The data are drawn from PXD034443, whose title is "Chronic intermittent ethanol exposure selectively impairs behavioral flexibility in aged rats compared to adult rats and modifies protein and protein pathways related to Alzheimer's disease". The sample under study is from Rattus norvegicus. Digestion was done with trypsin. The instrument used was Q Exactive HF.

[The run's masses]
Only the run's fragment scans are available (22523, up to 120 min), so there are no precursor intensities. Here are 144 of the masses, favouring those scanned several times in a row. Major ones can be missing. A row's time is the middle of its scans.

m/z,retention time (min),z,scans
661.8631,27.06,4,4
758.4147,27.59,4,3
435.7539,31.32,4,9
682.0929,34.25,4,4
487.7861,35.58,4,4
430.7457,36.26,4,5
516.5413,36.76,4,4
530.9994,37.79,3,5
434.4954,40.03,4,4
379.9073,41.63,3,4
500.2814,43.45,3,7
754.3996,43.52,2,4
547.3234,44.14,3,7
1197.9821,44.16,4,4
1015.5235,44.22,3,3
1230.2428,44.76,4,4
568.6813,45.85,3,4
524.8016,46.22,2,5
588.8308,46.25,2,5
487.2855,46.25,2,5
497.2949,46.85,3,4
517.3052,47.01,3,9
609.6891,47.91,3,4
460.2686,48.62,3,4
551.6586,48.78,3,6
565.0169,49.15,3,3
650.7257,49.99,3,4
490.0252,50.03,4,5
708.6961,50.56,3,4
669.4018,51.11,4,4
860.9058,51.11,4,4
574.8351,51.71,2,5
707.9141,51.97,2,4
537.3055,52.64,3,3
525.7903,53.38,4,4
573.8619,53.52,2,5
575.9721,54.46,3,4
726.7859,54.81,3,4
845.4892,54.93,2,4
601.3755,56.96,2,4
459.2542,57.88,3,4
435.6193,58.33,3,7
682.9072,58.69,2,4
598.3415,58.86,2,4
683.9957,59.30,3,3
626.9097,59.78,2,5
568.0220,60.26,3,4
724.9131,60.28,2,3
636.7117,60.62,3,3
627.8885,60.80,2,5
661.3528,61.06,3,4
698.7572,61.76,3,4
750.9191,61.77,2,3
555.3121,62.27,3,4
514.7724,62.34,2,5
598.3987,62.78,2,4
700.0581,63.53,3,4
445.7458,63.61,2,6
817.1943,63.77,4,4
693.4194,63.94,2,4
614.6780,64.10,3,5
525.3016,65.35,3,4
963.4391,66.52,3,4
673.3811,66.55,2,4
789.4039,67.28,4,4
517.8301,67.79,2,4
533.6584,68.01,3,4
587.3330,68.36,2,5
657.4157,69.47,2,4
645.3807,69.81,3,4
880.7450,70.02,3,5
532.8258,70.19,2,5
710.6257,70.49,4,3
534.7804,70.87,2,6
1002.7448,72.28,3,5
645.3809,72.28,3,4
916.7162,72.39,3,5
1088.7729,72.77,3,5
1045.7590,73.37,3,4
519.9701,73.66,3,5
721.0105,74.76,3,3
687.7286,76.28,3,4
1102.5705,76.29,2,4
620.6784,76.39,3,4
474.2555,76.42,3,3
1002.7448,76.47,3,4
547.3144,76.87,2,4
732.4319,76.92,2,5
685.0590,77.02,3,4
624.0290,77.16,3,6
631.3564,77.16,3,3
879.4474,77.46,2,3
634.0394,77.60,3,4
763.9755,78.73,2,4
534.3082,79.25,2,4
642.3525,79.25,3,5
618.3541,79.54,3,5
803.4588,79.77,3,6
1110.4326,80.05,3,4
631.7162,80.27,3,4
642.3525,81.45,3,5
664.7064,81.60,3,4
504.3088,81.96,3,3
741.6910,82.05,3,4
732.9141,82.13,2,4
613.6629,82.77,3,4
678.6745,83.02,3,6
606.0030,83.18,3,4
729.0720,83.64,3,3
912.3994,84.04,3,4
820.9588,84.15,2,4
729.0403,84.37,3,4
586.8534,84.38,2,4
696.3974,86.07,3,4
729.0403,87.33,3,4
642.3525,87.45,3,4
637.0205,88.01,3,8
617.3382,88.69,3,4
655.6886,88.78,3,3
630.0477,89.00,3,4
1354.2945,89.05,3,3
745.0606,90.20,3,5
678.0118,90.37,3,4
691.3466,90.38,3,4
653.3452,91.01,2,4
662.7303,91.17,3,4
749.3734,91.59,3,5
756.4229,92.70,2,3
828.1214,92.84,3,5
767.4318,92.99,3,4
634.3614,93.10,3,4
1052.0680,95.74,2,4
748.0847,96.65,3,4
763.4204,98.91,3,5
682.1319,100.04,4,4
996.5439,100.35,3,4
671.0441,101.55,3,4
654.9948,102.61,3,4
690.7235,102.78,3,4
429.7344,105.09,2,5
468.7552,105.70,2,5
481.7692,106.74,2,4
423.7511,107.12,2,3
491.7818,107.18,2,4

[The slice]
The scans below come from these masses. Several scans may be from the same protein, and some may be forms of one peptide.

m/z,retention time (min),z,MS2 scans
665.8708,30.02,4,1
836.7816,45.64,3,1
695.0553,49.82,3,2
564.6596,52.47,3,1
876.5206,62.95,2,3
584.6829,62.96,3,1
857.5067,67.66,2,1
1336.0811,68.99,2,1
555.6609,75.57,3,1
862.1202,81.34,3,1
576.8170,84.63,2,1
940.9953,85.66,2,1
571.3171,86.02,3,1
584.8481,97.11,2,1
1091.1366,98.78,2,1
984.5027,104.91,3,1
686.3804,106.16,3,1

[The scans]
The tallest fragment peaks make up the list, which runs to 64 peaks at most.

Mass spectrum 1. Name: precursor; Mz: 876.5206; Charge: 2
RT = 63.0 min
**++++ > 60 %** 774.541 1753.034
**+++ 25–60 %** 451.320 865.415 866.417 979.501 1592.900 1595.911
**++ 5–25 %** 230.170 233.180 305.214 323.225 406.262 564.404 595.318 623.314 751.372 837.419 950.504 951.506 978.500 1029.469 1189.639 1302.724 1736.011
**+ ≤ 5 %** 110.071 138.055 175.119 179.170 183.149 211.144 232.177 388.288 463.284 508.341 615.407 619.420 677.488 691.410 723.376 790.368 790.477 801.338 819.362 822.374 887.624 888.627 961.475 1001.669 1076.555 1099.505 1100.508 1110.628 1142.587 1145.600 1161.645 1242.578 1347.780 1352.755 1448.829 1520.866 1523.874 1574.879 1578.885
Interpretation: [TMTpro]-TGC[Carbamidomethyl]QNIPIIK[TMTpro]
ID confidence: 0.99
Also possible: -
Source protein: Metabotropic glutamate receptor 7 (Grm7, P35400)
Fragment assignments:
305.214 → cleaved tag
406.262 → b1
451.320 → y1
463.284 → b2
564.404 → y2
595.318 → a3
623.314 → b3
677.488 → y3
723.376 → a4
751.372 → b4
774.541 → y4
837.419 → a5
865.415 → b5
887.624 → y5
950.504 → a6
961.475 → b6-NH3
978.500 → b6
1001.669 → y6

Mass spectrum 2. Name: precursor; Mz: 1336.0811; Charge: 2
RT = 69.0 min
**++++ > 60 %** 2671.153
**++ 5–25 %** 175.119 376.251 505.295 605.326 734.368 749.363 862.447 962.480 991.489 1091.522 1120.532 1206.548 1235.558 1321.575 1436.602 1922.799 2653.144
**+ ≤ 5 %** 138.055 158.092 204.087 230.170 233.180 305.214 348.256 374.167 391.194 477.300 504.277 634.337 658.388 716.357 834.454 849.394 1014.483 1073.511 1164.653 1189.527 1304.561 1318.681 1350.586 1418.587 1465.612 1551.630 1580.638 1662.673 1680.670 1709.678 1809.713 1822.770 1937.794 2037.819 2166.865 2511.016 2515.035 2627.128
Interpretation: [TMTpro]-AEEDLEEDDDDELDETLSER
ID confidence: 0.99
Also possible: -
Source protein: Mitochondrial import receptor subunit TOM22 homolog (Tomm22, Q75Q41)
Fragment assignments:
158.092 → y1-NH3
175.119 → y1
305.214 → cleaved tag
348.256 → a1
374.167 → y3-NH3
376.251 → b1
391.194 → y3
477.300 → a2
504.277 → y4
505.295 → b2
605.326 → y5
634.337 → b3
716.357 → y6-H2O
734.368 → y6
749.363 → b4
834.454 → a5
849.394 → y7
862.447 → b5
962.480 → y8
991.489 → b6
1073.511 → y9-H2O
1091.522 → y9
1120.532 → b7
1189.527 → y10-NH3
1206.548 → y10
1235.558 → b8
1321.575 → y11
1350.586 → b9
1418.587 → y12-H2O
1436.602 → y12
1465.612 → b10
1551.630 → y13
1580.638 → b11
1662.673 → y14-H2O
1680.670 → y14
1709.678 → b12
1809.713 → y15
1822.770 → b13
1922.799 → y16
1937.794 → b14
2037.819 → y17
2166.865 → y18
2671.153 → parent

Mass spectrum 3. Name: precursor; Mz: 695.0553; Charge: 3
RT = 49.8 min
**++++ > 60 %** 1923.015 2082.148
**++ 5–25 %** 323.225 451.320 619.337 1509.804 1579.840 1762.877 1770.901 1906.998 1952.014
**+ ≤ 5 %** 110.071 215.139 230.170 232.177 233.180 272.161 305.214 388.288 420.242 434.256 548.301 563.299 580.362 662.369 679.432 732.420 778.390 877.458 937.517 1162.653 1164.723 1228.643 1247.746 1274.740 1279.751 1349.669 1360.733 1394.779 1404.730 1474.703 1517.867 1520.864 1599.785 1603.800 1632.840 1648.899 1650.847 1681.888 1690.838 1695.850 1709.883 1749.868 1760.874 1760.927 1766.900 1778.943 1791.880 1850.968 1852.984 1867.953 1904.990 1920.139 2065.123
Interpretation: [TMTpro]-EEVQSLREEVEK[TMTpro]
ID confidence: 0.90
Also possible: -
Source protein: Nuclear mitotic apparatus protein 1 (Numa1, F1LW91)
Fragment assignments:
305.214 → cleaved tag
434.256 → b1
451.320 → y1
563.299 → b2
580.362 → y2
662.369 → b3
679.432 → y3
877.458 → b5
937.517 → y5
1404.730 → b9
1520.864 → y10
1632.840 → b11

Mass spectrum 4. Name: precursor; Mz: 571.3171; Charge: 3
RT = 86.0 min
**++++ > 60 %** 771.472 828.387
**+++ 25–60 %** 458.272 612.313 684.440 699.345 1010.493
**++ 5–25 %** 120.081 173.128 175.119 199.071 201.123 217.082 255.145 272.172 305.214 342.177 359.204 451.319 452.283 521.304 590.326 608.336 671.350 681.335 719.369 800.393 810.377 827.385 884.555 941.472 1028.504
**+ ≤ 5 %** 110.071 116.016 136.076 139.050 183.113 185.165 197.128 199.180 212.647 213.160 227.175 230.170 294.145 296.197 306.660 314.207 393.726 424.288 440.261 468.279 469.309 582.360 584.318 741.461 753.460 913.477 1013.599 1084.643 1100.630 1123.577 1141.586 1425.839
Interpretation: [TMTpro]-FC[Carbamidomethyl]SEISLIVSPR
ID confidence: 0.99
Also possible: -
Source protein: Formin 2 (Fmn2, A0A8I6AUE2)
Fragment assignments:
120.081 → immonium F
173.128 → int. IS-CO
175.119 → y1
183.113 → int. IS-H2O
185.165 → int. IV-CO
199.071 → int. SE-H2O
199.180 → int. LI-CO
201.123 → int. IS
213.160 → int. IV
217.082 → int. SE
227.175 → int. LI
255.145 → y2-NH3
272.172 → y2
296.197 → int. ISL-H2O
305.214 → cleaved tag
314.207 → int. ISL
342.177 → y3-NH3
359.204 → y3
424.288 → a1
440.261 → y4-H2O
452.283 → b1
458.272 → y4
584.318 → a2
612.313 → b2
671.350 → a3
681.335 → b3-H2O
684.440 → y6
699.345 → b3
753.460 → y7-H2O
771.472 → y7
800.393 → a4
810.377 → b4-H2O
828.387 → b4
884.555 → y8
913.477 → a5
941.472 → b5
1010.493 → b6-H2O
1013.599 → y9
1028.504 → b6
1100.630 → y10
1123.577 → b7-H2O
1141.586 → b7

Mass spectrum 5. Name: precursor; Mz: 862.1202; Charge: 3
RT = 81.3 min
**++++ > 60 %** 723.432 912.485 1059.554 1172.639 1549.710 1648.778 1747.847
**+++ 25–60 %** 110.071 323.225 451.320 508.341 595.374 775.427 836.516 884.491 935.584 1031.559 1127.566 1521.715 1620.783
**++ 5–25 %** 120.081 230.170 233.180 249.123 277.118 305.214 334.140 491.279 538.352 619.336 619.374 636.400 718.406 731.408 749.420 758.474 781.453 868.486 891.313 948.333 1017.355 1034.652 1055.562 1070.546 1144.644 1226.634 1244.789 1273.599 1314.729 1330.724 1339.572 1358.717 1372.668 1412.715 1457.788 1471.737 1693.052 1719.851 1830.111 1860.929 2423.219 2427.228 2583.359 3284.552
Interpretation: [TMTpro]-ADQVGHFLWVGSDSWGSK[TMTpro]
ID confidence: 0.99
Also possible: -
Source protein: Metabotropic glutamate receptor 7 (Grm7, P35400)
Fragment assignments:
110.071 → immonium H
120.081 → immonium F
305.214 → cleaved tag
451.320 → y1
491.279 → b2
538.352 → y2
595.374 → y3
619.336 → b3
718.406 → b4
775.427 → b5
781.453 → y4
868.486 → y5
884.491 → a6
912.485 → b6
1031.559 → a7
1059.554 → b7
1070.546 → y7
1127.566 → y8
1144.644 → a8
1172.639 → b8
1226.634 → y9
1330.724 → a9
1358.717 → b9
1412.715 → y10
1457.788 → b10

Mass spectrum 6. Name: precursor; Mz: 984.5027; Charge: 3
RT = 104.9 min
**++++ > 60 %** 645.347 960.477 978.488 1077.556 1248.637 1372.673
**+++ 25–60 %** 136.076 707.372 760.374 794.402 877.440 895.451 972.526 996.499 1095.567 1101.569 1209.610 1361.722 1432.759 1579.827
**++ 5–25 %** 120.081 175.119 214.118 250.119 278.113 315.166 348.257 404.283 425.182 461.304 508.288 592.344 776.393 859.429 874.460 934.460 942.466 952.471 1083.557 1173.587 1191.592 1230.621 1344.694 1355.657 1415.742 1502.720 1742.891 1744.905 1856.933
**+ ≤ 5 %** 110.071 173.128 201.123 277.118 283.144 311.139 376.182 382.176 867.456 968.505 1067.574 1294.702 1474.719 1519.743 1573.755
Interpretation: [TMTpro]-VGMDSTTVNYFALFEVIN[Deamidated]HSFVR
ID confidence: 0.98
Also possible: -
Source protein: Sorting nexin-27 (Snx27, Q8K4V4)
Fragment assignments:
110.071 → immonium H
120.081 → immonium F
136.076 → immonium Y
173.128 → int. TV-CO
175.119 → y1
201.123 → int. TV
214.118 → int. VN
250.119 → int. NY-CO
277.118 → int. FE
278.113 → int. NY
283.144 → int. YF-CO
311.139 → int. YF
315.166 → int. TVN
382.176 → int. YFA
404.283 → b1
425.182 → int. NYF
461.304 → b2
508.288 → y4
592.344 → b3
645.347 → y5
707.372 → b4
760.374 → y6
776.393 → b5-H2O
794.402 → b5
867.456 → a6
877.440 → b6-H2O
895.451 → b6
968.505 → a7
972.526 → y8
996.499 → b7
1067.574 → a8
1077.556 → b8-H2O
1083.557 → y9-H2O
1095.567 → b8
1101.569 → y9
1191.592 → b9-H2O
1209.610 → b9
1230.621 → y10-H2O
1248.637 → y10
1344.694 → y11-NH3
1355.657 → b10-NH3
1361.722 → y11
1372.673 → b10
1415.742 → y12-NH3
1432.759 → y12
1502.720 → b11-NH3
1519.743 → b11
1573.755 → b12-NH3
1579.827 → y13
1742.891 → y14
1856.933 → y15

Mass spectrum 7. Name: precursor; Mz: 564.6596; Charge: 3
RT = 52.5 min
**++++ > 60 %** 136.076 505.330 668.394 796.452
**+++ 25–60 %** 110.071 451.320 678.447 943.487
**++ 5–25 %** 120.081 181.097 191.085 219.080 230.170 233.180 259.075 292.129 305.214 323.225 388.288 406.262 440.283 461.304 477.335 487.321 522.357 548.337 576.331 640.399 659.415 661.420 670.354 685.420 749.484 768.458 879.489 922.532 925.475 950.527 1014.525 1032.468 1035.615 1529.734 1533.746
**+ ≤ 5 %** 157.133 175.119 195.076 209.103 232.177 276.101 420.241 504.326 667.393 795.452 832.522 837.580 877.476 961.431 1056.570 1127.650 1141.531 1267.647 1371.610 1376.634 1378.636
Interpretation: [TMTpro]-TVYQM[Oxidation]ALNK[TMTpro]
ID confidence: 0.99
Also possible: -
Source protein: SH3 and multiple ankyrin repeat domains protein 1 (Shank1, Q9WV48)
Fragment assignments:
136.076 → immonium Y
191.085 → int. M[Oxidation]A-CO
219.080 → int. M[Oxidation]A
276.101 → int. QM[Oxidation]
292.129 → int. YQ
305.214 → cleaved tag
406.262 → b1
451.320 → y1
477.335 → a2
487.321 → b2-H2O
505.330 → b2
548.337 → y2-NH3
640.399 → a3
661.420 → y3-NH3
668.394 → b3
678.447 → y3
749.484 → y4
768.458 → a4
796.452 → b4
832.522 → y5-CH4SO
879.489 → y5-NH3
925.475 → b5-H2O
943.487 → b5
950.527 → b6-CH4SO
1014.525 → b6

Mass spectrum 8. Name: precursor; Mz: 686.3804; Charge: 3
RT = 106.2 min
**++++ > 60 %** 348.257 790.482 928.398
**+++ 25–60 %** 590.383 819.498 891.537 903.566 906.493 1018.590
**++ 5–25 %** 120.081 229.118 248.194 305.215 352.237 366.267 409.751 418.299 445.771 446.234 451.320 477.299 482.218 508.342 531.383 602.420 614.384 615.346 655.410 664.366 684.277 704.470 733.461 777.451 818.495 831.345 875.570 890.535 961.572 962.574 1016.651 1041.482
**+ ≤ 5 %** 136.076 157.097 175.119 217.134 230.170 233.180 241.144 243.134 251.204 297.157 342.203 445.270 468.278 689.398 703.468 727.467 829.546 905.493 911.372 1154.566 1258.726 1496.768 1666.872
Interpretation: [TMTpro]-IIAMGLLLPFSDC[Carbamidomethyl]FR
ID confidence: 0.99
Also possible: -
Source protein: Formin 2 (Fmn2, A0A8I6AUE2)
Fragment assignments:
120.081 → immonium F
175.119 → y1
305.215 → cleaved tag
418.299 → b1
482.218 → y3
531.383 → b2
602.420 → b3
684.277 → y5
733.461 → b4
790.482 → b5
831.345 → y6
875.570 → a6
903.566 → b6
911.372 → y7-NH3
928.398 → y7
1016.651 → b7
1041.482 → y8
1154.566 → y9

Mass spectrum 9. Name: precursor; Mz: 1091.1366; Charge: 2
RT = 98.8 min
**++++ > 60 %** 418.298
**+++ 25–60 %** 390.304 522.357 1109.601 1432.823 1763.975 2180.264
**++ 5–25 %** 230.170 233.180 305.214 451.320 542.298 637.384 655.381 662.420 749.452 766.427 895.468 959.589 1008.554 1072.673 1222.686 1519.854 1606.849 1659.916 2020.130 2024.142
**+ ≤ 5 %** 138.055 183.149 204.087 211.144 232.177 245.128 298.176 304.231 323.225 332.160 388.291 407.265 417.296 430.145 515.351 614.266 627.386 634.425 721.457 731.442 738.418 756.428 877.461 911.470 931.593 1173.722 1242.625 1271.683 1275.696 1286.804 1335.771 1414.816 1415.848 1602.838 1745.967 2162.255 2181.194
Interpretation: [TMTpro]-LPFSPIITLEEDAK[TMTpro]
ID confidence: 0.99
Also possible: -
Source protein: NHS-like 2 (Nhsl2, A0ABK0LAX7)
Fragment assignments:
183.149 → int. PI-CO
211.144 → int. PI
245.128 → int. PF
298.176 → int. SPI
305.214 → cleaved tag
332.160 → int. PFS
390.304 → a1
418.298 → b1
451.320 → y1
515.351 → b2
522.357 → y2
542.298 → int. PFSPI
634.425 → a3
637.384 → y3
655.381 → int. PFSPII
662.420 → b3
721.457 → a4
731.442 → b4-H2O
749.452 → b4
766.427 → y4
877.461 → y5-H2O
895.468 → y5
931.593 → a6
959.589 → b6
1008.554 → y6
1072.673 → b7
1109.601 → y7
1173.722 → b8
1222.686 → y8
1286.804 → b9
1335.771 → y9
1414.816 → y10-H2O
1415.848 → b10
1432.823 → y10
1519.854 → y11
1659.916 → b12
1745.967 → y13-H2O
1763.975 → y13

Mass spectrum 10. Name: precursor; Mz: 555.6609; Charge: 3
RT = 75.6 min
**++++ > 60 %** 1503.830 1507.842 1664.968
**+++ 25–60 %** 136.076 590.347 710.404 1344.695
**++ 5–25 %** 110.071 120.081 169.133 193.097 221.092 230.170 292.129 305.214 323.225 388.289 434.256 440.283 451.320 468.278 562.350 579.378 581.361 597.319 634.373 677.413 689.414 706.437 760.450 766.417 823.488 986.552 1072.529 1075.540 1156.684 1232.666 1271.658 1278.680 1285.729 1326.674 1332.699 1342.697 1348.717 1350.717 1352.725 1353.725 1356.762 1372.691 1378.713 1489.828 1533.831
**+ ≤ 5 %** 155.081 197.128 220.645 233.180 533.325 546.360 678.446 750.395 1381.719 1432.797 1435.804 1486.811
Interpretation: none found

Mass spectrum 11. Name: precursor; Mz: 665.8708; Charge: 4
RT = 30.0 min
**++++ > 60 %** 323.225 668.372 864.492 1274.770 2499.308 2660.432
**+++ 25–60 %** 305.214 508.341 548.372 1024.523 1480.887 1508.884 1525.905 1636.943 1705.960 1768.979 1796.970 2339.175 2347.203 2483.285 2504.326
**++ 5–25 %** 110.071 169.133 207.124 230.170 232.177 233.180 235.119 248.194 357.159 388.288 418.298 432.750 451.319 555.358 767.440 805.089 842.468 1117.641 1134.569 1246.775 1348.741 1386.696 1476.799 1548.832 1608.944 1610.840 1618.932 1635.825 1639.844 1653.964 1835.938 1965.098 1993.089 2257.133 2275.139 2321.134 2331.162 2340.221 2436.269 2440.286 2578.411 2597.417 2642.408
Interpretation: [TMTpro]-IHTGEK[TMTpro]PHQC[Carbamidomethyl]PVC[Carbamidomethyl]GK[TMTpro]
ID confidence: 0.99
Also possible: -
Source protein: Zinc finger protein 865 (Znf865, A0ABK0LDT3)
Fragment assignments:
110.071 → immonium H
305.214 → cleaved tag
357.159 → int. C[Carbamidomethyl]PV
418.298 → b1
432.750 → y5++
451.319 → y1
508.341 → y2
555.358 → b2
668.372 → y3
767.440 → y4
842.468 → b5
864.492 → y5
1024.523 → y6
1246.775 → a6
1274.770 → b6
1386.696 → y9
1480.887 → a8
1508.884 → b8
1608.944 → a9
1618.932 → b9-H2O
1636.943 → b9
1768.979 → a10
1796.970 → b10
1965.098 → a12
1993.089 → b12

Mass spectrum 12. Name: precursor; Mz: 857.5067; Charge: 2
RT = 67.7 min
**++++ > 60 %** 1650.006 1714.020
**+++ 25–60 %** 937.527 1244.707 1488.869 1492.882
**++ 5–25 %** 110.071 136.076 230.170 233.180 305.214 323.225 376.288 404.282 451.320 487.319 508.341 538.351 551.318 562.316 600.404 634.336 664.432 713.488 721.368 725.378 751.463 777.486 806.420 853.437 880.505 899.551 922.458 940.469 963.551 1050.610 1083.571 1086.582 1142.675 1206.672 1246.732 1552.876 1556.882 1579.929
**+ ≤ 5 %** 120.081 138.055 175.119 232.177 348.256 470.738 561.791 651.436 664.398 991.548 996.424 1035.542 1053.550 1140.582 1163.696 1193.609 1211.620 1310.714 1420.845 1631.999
Interpretation: [TMTpro]-VM[Oxidation]LLGESGVGK[TMTpro]
ID confidence: 0.99
Also possible: -
Source protein: GTP-binding protein REM 2 (Rem2, Q9WTY2)
Fragment assignments:
305.214 → cleaved tag
376.288 → a1
404.282 → b1
451.320 → y1
487.319 → b2-CH4SO
508.341 → y2
551.318 → b2
600.404 → b3-CH4SO
664.398 → b3
664.432 → y4
713.488 → b4-CH4SO
751.463 → y5
777.486 → b4
880.505 → y6
899.551 → b6-CH4SO
937.527 → y7
963.551 → b6
1050.610 → y8
1142.675 → b9-CH4SO
1163.696 → y9
1206.672 → b9
1246.732 → y10-CH4SO

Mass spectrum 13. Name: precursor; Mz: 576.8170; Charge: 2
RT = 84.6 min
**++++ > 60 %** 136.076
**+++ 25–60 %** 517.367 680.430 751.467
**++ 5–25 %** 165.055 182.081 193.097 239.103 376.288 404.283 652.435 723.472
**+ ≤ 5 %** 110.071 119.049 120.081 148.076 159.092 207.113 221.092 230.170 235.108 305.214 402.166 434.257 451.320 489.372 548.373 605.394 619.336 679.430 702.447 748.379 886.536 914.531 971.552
Interpretation: [TMTpro]-VLYAYGY
ID confidence: 0.99
Also possible: -
Source protein: Microsomal glutathione S-transferase 3 (Mgst3, D4ADS4)
Fragment assignments:
136.076 → immonium Y
182.081 → y1
207.113 → int. YA-CO
221.092 → y2-H2O
235.108 → int. YA
239.103 → y2
305.214 → cleaved tag
376.288 → a1
402.166 → y3
404.283 → b1
489.372 → a2
517.367 → b2
652.435 → a3
680.430 → b3
723.472 → a4
751.467 → b4
886.536 → a5
914.531 → b5
971.552 → b6

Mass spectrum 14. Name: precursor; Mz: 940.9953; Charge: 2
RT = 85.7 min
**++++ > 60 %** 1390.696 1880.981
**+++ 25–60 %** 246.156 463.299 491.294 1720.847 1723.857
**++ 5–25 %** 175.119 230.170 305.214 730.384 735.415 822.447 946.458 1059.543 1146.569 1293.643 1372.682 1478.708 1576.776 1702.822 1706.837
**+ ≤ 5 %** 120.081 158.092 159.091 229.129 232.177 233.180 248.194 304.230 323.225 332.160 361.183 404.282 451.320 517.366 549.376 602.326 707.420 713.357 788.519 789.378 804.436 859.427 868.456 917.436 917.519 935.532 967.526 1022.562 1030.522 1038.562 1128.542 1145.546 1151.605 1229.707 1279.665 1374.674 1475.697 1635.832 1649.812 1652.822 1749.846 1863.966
Interpretation: [TMTpro]-WPFSLSEQQLDAR
ID confidence: 0.99
Also possible: -
Source protein: Sorting nexin-27 (Snx27, Q8K4V4)
Fragment assignments:
120.081 → immonium F
158.092 → y1-NH3
159.091 → immonium W
175.119 → y1
229.129 → y2-NH3
246.156 → y2
305.214 → cleaved tag
332.160 → int. PFS
361.183 → y3
463.299 → a1
491.294 → b1
602.326 → y5
707.420 → a3
713.357 → y6-NH3
730.384 → y6
735.415 → b3
804.436 → b4-H2O
822.447 → b4
859.427 → y7
917.519 → b5-H2O
935.532 → b5
946.458 → y8
1022.562 → b6
1059.543 → y9
1146.569 → y10
1151.605 → b7
1279.665 → b8
1293.643 → y11
1372.682 → y12-H2O
1390.696 → y12
1635.832 → b11
1880.981 → parent

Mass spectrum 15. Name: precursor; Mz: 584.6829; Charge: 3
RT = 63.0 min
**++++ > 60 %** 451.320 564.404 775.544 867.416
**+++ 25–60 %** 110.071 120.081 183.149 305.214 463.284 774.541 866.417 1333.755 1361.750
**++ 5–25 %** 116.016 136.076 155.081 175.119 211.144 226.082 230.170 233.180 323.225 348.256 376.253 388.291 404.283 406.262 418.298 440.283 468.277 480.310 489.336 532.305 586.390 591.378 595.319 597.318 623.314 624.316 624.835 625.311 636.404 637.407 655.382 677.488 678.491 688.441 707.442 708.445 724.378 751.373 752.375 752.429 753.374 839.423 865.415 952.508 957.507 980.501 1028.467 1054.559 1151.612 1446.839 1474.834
The same neutral mass as scan 1, in a different charge state and at about the same time. The peaks in common include scan 1's b2, b3, b4, b5, y1, y2, y3 and y4.
Interpretation: [TMTpro]-TGC[Carbamidomethyl]QNIPIIK[TMTpro]
ID confidence: 0.99
Also possible: -
Source protein: Metabotropic glutamate receptor 7 (Grm7, P35400)
Fragment assignments:
305.214 → cleaved tag
406.262 → b1
451.320 → y1
463.284 → b2
564.404 → y2
595.319 → a3
623.314 → b3
677.488 → y3
751.373 → b4
774.541 → y4
865.415 → b5

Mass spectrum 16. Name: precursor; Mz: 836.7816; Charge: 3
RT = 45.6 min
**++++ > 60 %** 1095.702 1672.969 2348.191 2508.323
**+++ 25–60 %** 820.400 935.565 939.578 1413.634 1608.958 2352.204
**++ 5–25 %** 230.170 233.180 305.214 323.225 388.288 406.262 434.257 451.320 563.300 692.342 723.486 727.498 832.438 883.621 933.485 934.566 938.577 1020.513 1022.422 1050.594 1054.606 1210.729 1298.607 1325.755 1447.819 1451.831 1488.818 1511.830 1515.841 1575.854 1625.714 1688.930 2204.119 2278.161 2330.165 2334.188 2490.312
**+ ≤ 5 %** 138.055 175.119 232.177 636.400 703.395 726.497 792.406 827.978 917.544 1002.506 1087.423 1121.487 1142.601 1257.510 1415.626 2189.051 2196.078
Interpretation: [TMTpro]-EEEQLSYDDPDK[TMTpro]K[TMTpro]
ID confidence: 0.99
Also possible: -
Source protein: Intraflagellar transport protein 70B (Ift70b, B2RYD6)
Fragment assignments:
305.214 → cleaved tag
406.262 → a1
434.257 → b1
451.320 → y1
563.300 → b2
692.342 → b3
792.406 → a4
820.400 → b4
883.621 → y2
933.485 → b5
1002.506 → b6-H2O
1020.513 → b6
1095.702 → y4
1210.729 → y5
1298.607 → b8
1325.755 → y6
1413.634 → b9
1488.818 → y7
1575.854 → y8
1625.714 → b11
1688.930 → y9
2508.323 → parent

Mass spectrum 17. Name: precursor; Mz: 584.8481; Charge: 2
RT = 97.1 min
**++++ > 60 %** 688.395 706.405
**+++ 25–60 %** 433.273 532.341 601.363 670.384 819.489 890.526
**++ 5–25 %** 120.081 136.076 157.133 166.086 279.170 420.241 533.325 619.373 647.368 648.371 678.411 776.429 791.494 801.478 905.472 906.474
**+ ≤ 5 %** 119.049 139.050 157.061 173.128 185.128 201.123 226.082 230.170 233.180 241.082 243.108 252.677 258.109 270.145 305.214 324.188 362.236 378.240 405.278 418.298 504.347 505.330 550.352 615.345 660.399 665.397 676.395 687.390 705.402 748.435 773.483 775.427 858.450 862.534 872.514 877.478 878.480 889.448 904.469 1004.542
Interpretation: [TMTpro]-GAVSSLALF
ID confidence: 0.99
Also possible: -
Source protein: Microsomal glutathione S-transferase 3 (Mgst3, D4ADS4)
Fragment assignments:
120.081 → immonium F
157.133 → int. LA-CO
166.086 → y1
173.128 → int. SL-CO
185.128 → int. LA
201.123 → int. SL
279.170 → y2
305.214 → cleaved tag
362.236 → b1
405.278 → a2
433.273 → b2
504.347 → a3
532.341 → b3
601.363 → b4-H2O
619.373 → b4
678.411 → a5
688.395 → b5-H2O
706.405 → b5
791.494 → a6
801.478 → b6-H2O
819.489 → b6
862.534 → a7
872.514 → b7-H2O
890.526 → b7

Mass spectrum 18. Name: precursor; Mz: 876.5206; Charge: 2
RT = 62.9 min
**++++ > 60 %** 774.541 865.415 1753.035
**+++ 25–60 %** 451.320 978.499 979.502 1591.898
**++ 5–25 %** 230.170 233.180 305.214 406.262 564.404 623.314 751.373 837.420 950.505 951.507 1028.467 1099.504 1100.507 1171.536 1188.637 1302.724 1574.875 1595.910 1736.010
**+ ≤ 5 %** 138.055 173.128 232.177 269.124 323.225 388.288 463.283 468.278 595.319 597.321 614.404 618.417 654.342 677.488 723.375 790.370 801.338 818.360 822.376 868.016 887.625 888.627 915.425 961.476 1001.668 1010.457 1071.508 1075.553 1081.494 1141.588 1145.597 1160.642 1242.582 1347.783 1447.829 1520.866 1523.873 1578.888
Same precursor as scan 1 and at about the same time. The peaks in common include scan 1's b5, b6, y1, y2, y3, y4, y5 and y6.
Interpretation: [TMTpro]-TGC[Carbamidomethyl]QNIPIIK[TMTpro]
ID confidence: 0.99
Also possible: -
Source protein: Metabotropic glutamate receptor 7 (Grm7, P35400)
Fragment assignments:
305.214 → cleaved tag
406.262 → b1
451.320 → y1
463.283 → b2
564.404 → y2
595.319 → a3
623.314 → b3
677.488 → y3
723.375 → a4
751.373 → b4
774.541 → y4
837.420 → a5
865.415 → b5
887.625 → y5
950.505 → a6
951.507 → a6 isotope
961.476 → b6-NH3
978.499 → b6
979.502 → b6 isotope
1001.668 → y6
1075.553 → b7
1160.642 → a8
1188.637 → b8

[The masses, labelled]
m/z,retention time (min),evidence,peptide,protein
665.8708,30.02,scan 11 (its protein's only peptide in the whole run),[TMTpro]-IHTGEK[TMTpro]PHQC[Carbamidomethyl]PVC[Carbamidomethyl]GK[TMTpro],Znf865 (rests on one peptide)
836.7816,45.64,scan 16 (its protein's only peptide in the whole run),[TMTpro]-EEEQLSYDDPDK[TMTpro]K[TMTpro],Ift70b (rests on one peptide)
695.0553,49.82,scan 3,[TMTpro]-EEVQSLREEVEK[TMTpro],Numa1
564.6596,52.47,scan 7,[TMTpro]-TVYQM[Oxidation]ALNK[TMTpro],Shank1
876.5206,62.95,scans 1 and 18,[TMTpro]-TGC[Carbamidomethyl]QNIPIIK[TMTpro],Grm7
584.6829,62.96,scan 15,[TMTpro]-TGC[Carbamidomethyl]QNIPIIK[TMTpro],Grm7
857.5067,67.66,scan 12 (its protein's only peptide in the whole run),[TMTpro]-VM[Oxidation]LLGESGVGK[TMTpro],Rem2 (rests on one peptide)
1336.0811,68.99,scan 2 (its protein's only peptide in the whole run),[TMTpro]-AEEDLEEDDDDELDETLSER,Tomm22 (rests on one peptide)
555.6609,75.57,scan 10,not assigned,-
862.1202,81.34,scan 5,[TMTpro]-ADQVGHFLWVGSDSWGSK[TMTpro],Grm7
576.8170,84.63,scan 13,[TMTpro]-VLYAYGY,Mgst3
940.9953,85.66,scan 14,[TMTpro]-WPFSLSEQQLDAR,Snx27
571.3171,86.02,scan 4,[TMTpro]-FC[Carbamidomethyl]SEISLIVSPR,Fmn2
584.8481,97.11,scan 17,[TMTpro]-GAVSSLALF,Mgst3
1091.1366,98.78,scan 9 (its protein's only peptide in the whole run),[TMTpro]-LPFSPIITLEEDAK[TMTpro],Nhsl2 (rests on one peptide)
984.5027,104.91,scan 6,[TMTpro]-VGMDSTTVNYFALFEVIN[Deamidated]HSFVR,Snx27
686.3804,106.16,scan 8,[TMTpro]-IIAMGLLLPFSDC[Carbamidomethyl]FR,Fmn2

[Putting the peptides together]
- Scans 1, 5, 15 and 18: 2 peptides of Metabotropic glutamate receptor 7 (Grm7, P35400). These scans cover residues 302-319 and 574-583 of its 915 residues.
- Scans 4 and 8: 2 peptides of Formin 2 (Fmn2, A0A8I6AUE2). These scans cover residues 549-563 and 775-786 of its 1592 residues.
- Scans 6 and 14: 2 peptides of Sorting nexin-27 (Snx27, Q8K4V4). These scans cover residues 221-233 and 306-328 of its 539 residues.
- Scans 13 and 17: 2 peptides of Microsomal glutathione S-transferase 3 (Mgst3, D4ADS4). These scans cover residues 167-173 and 184-192 of its 221 residues.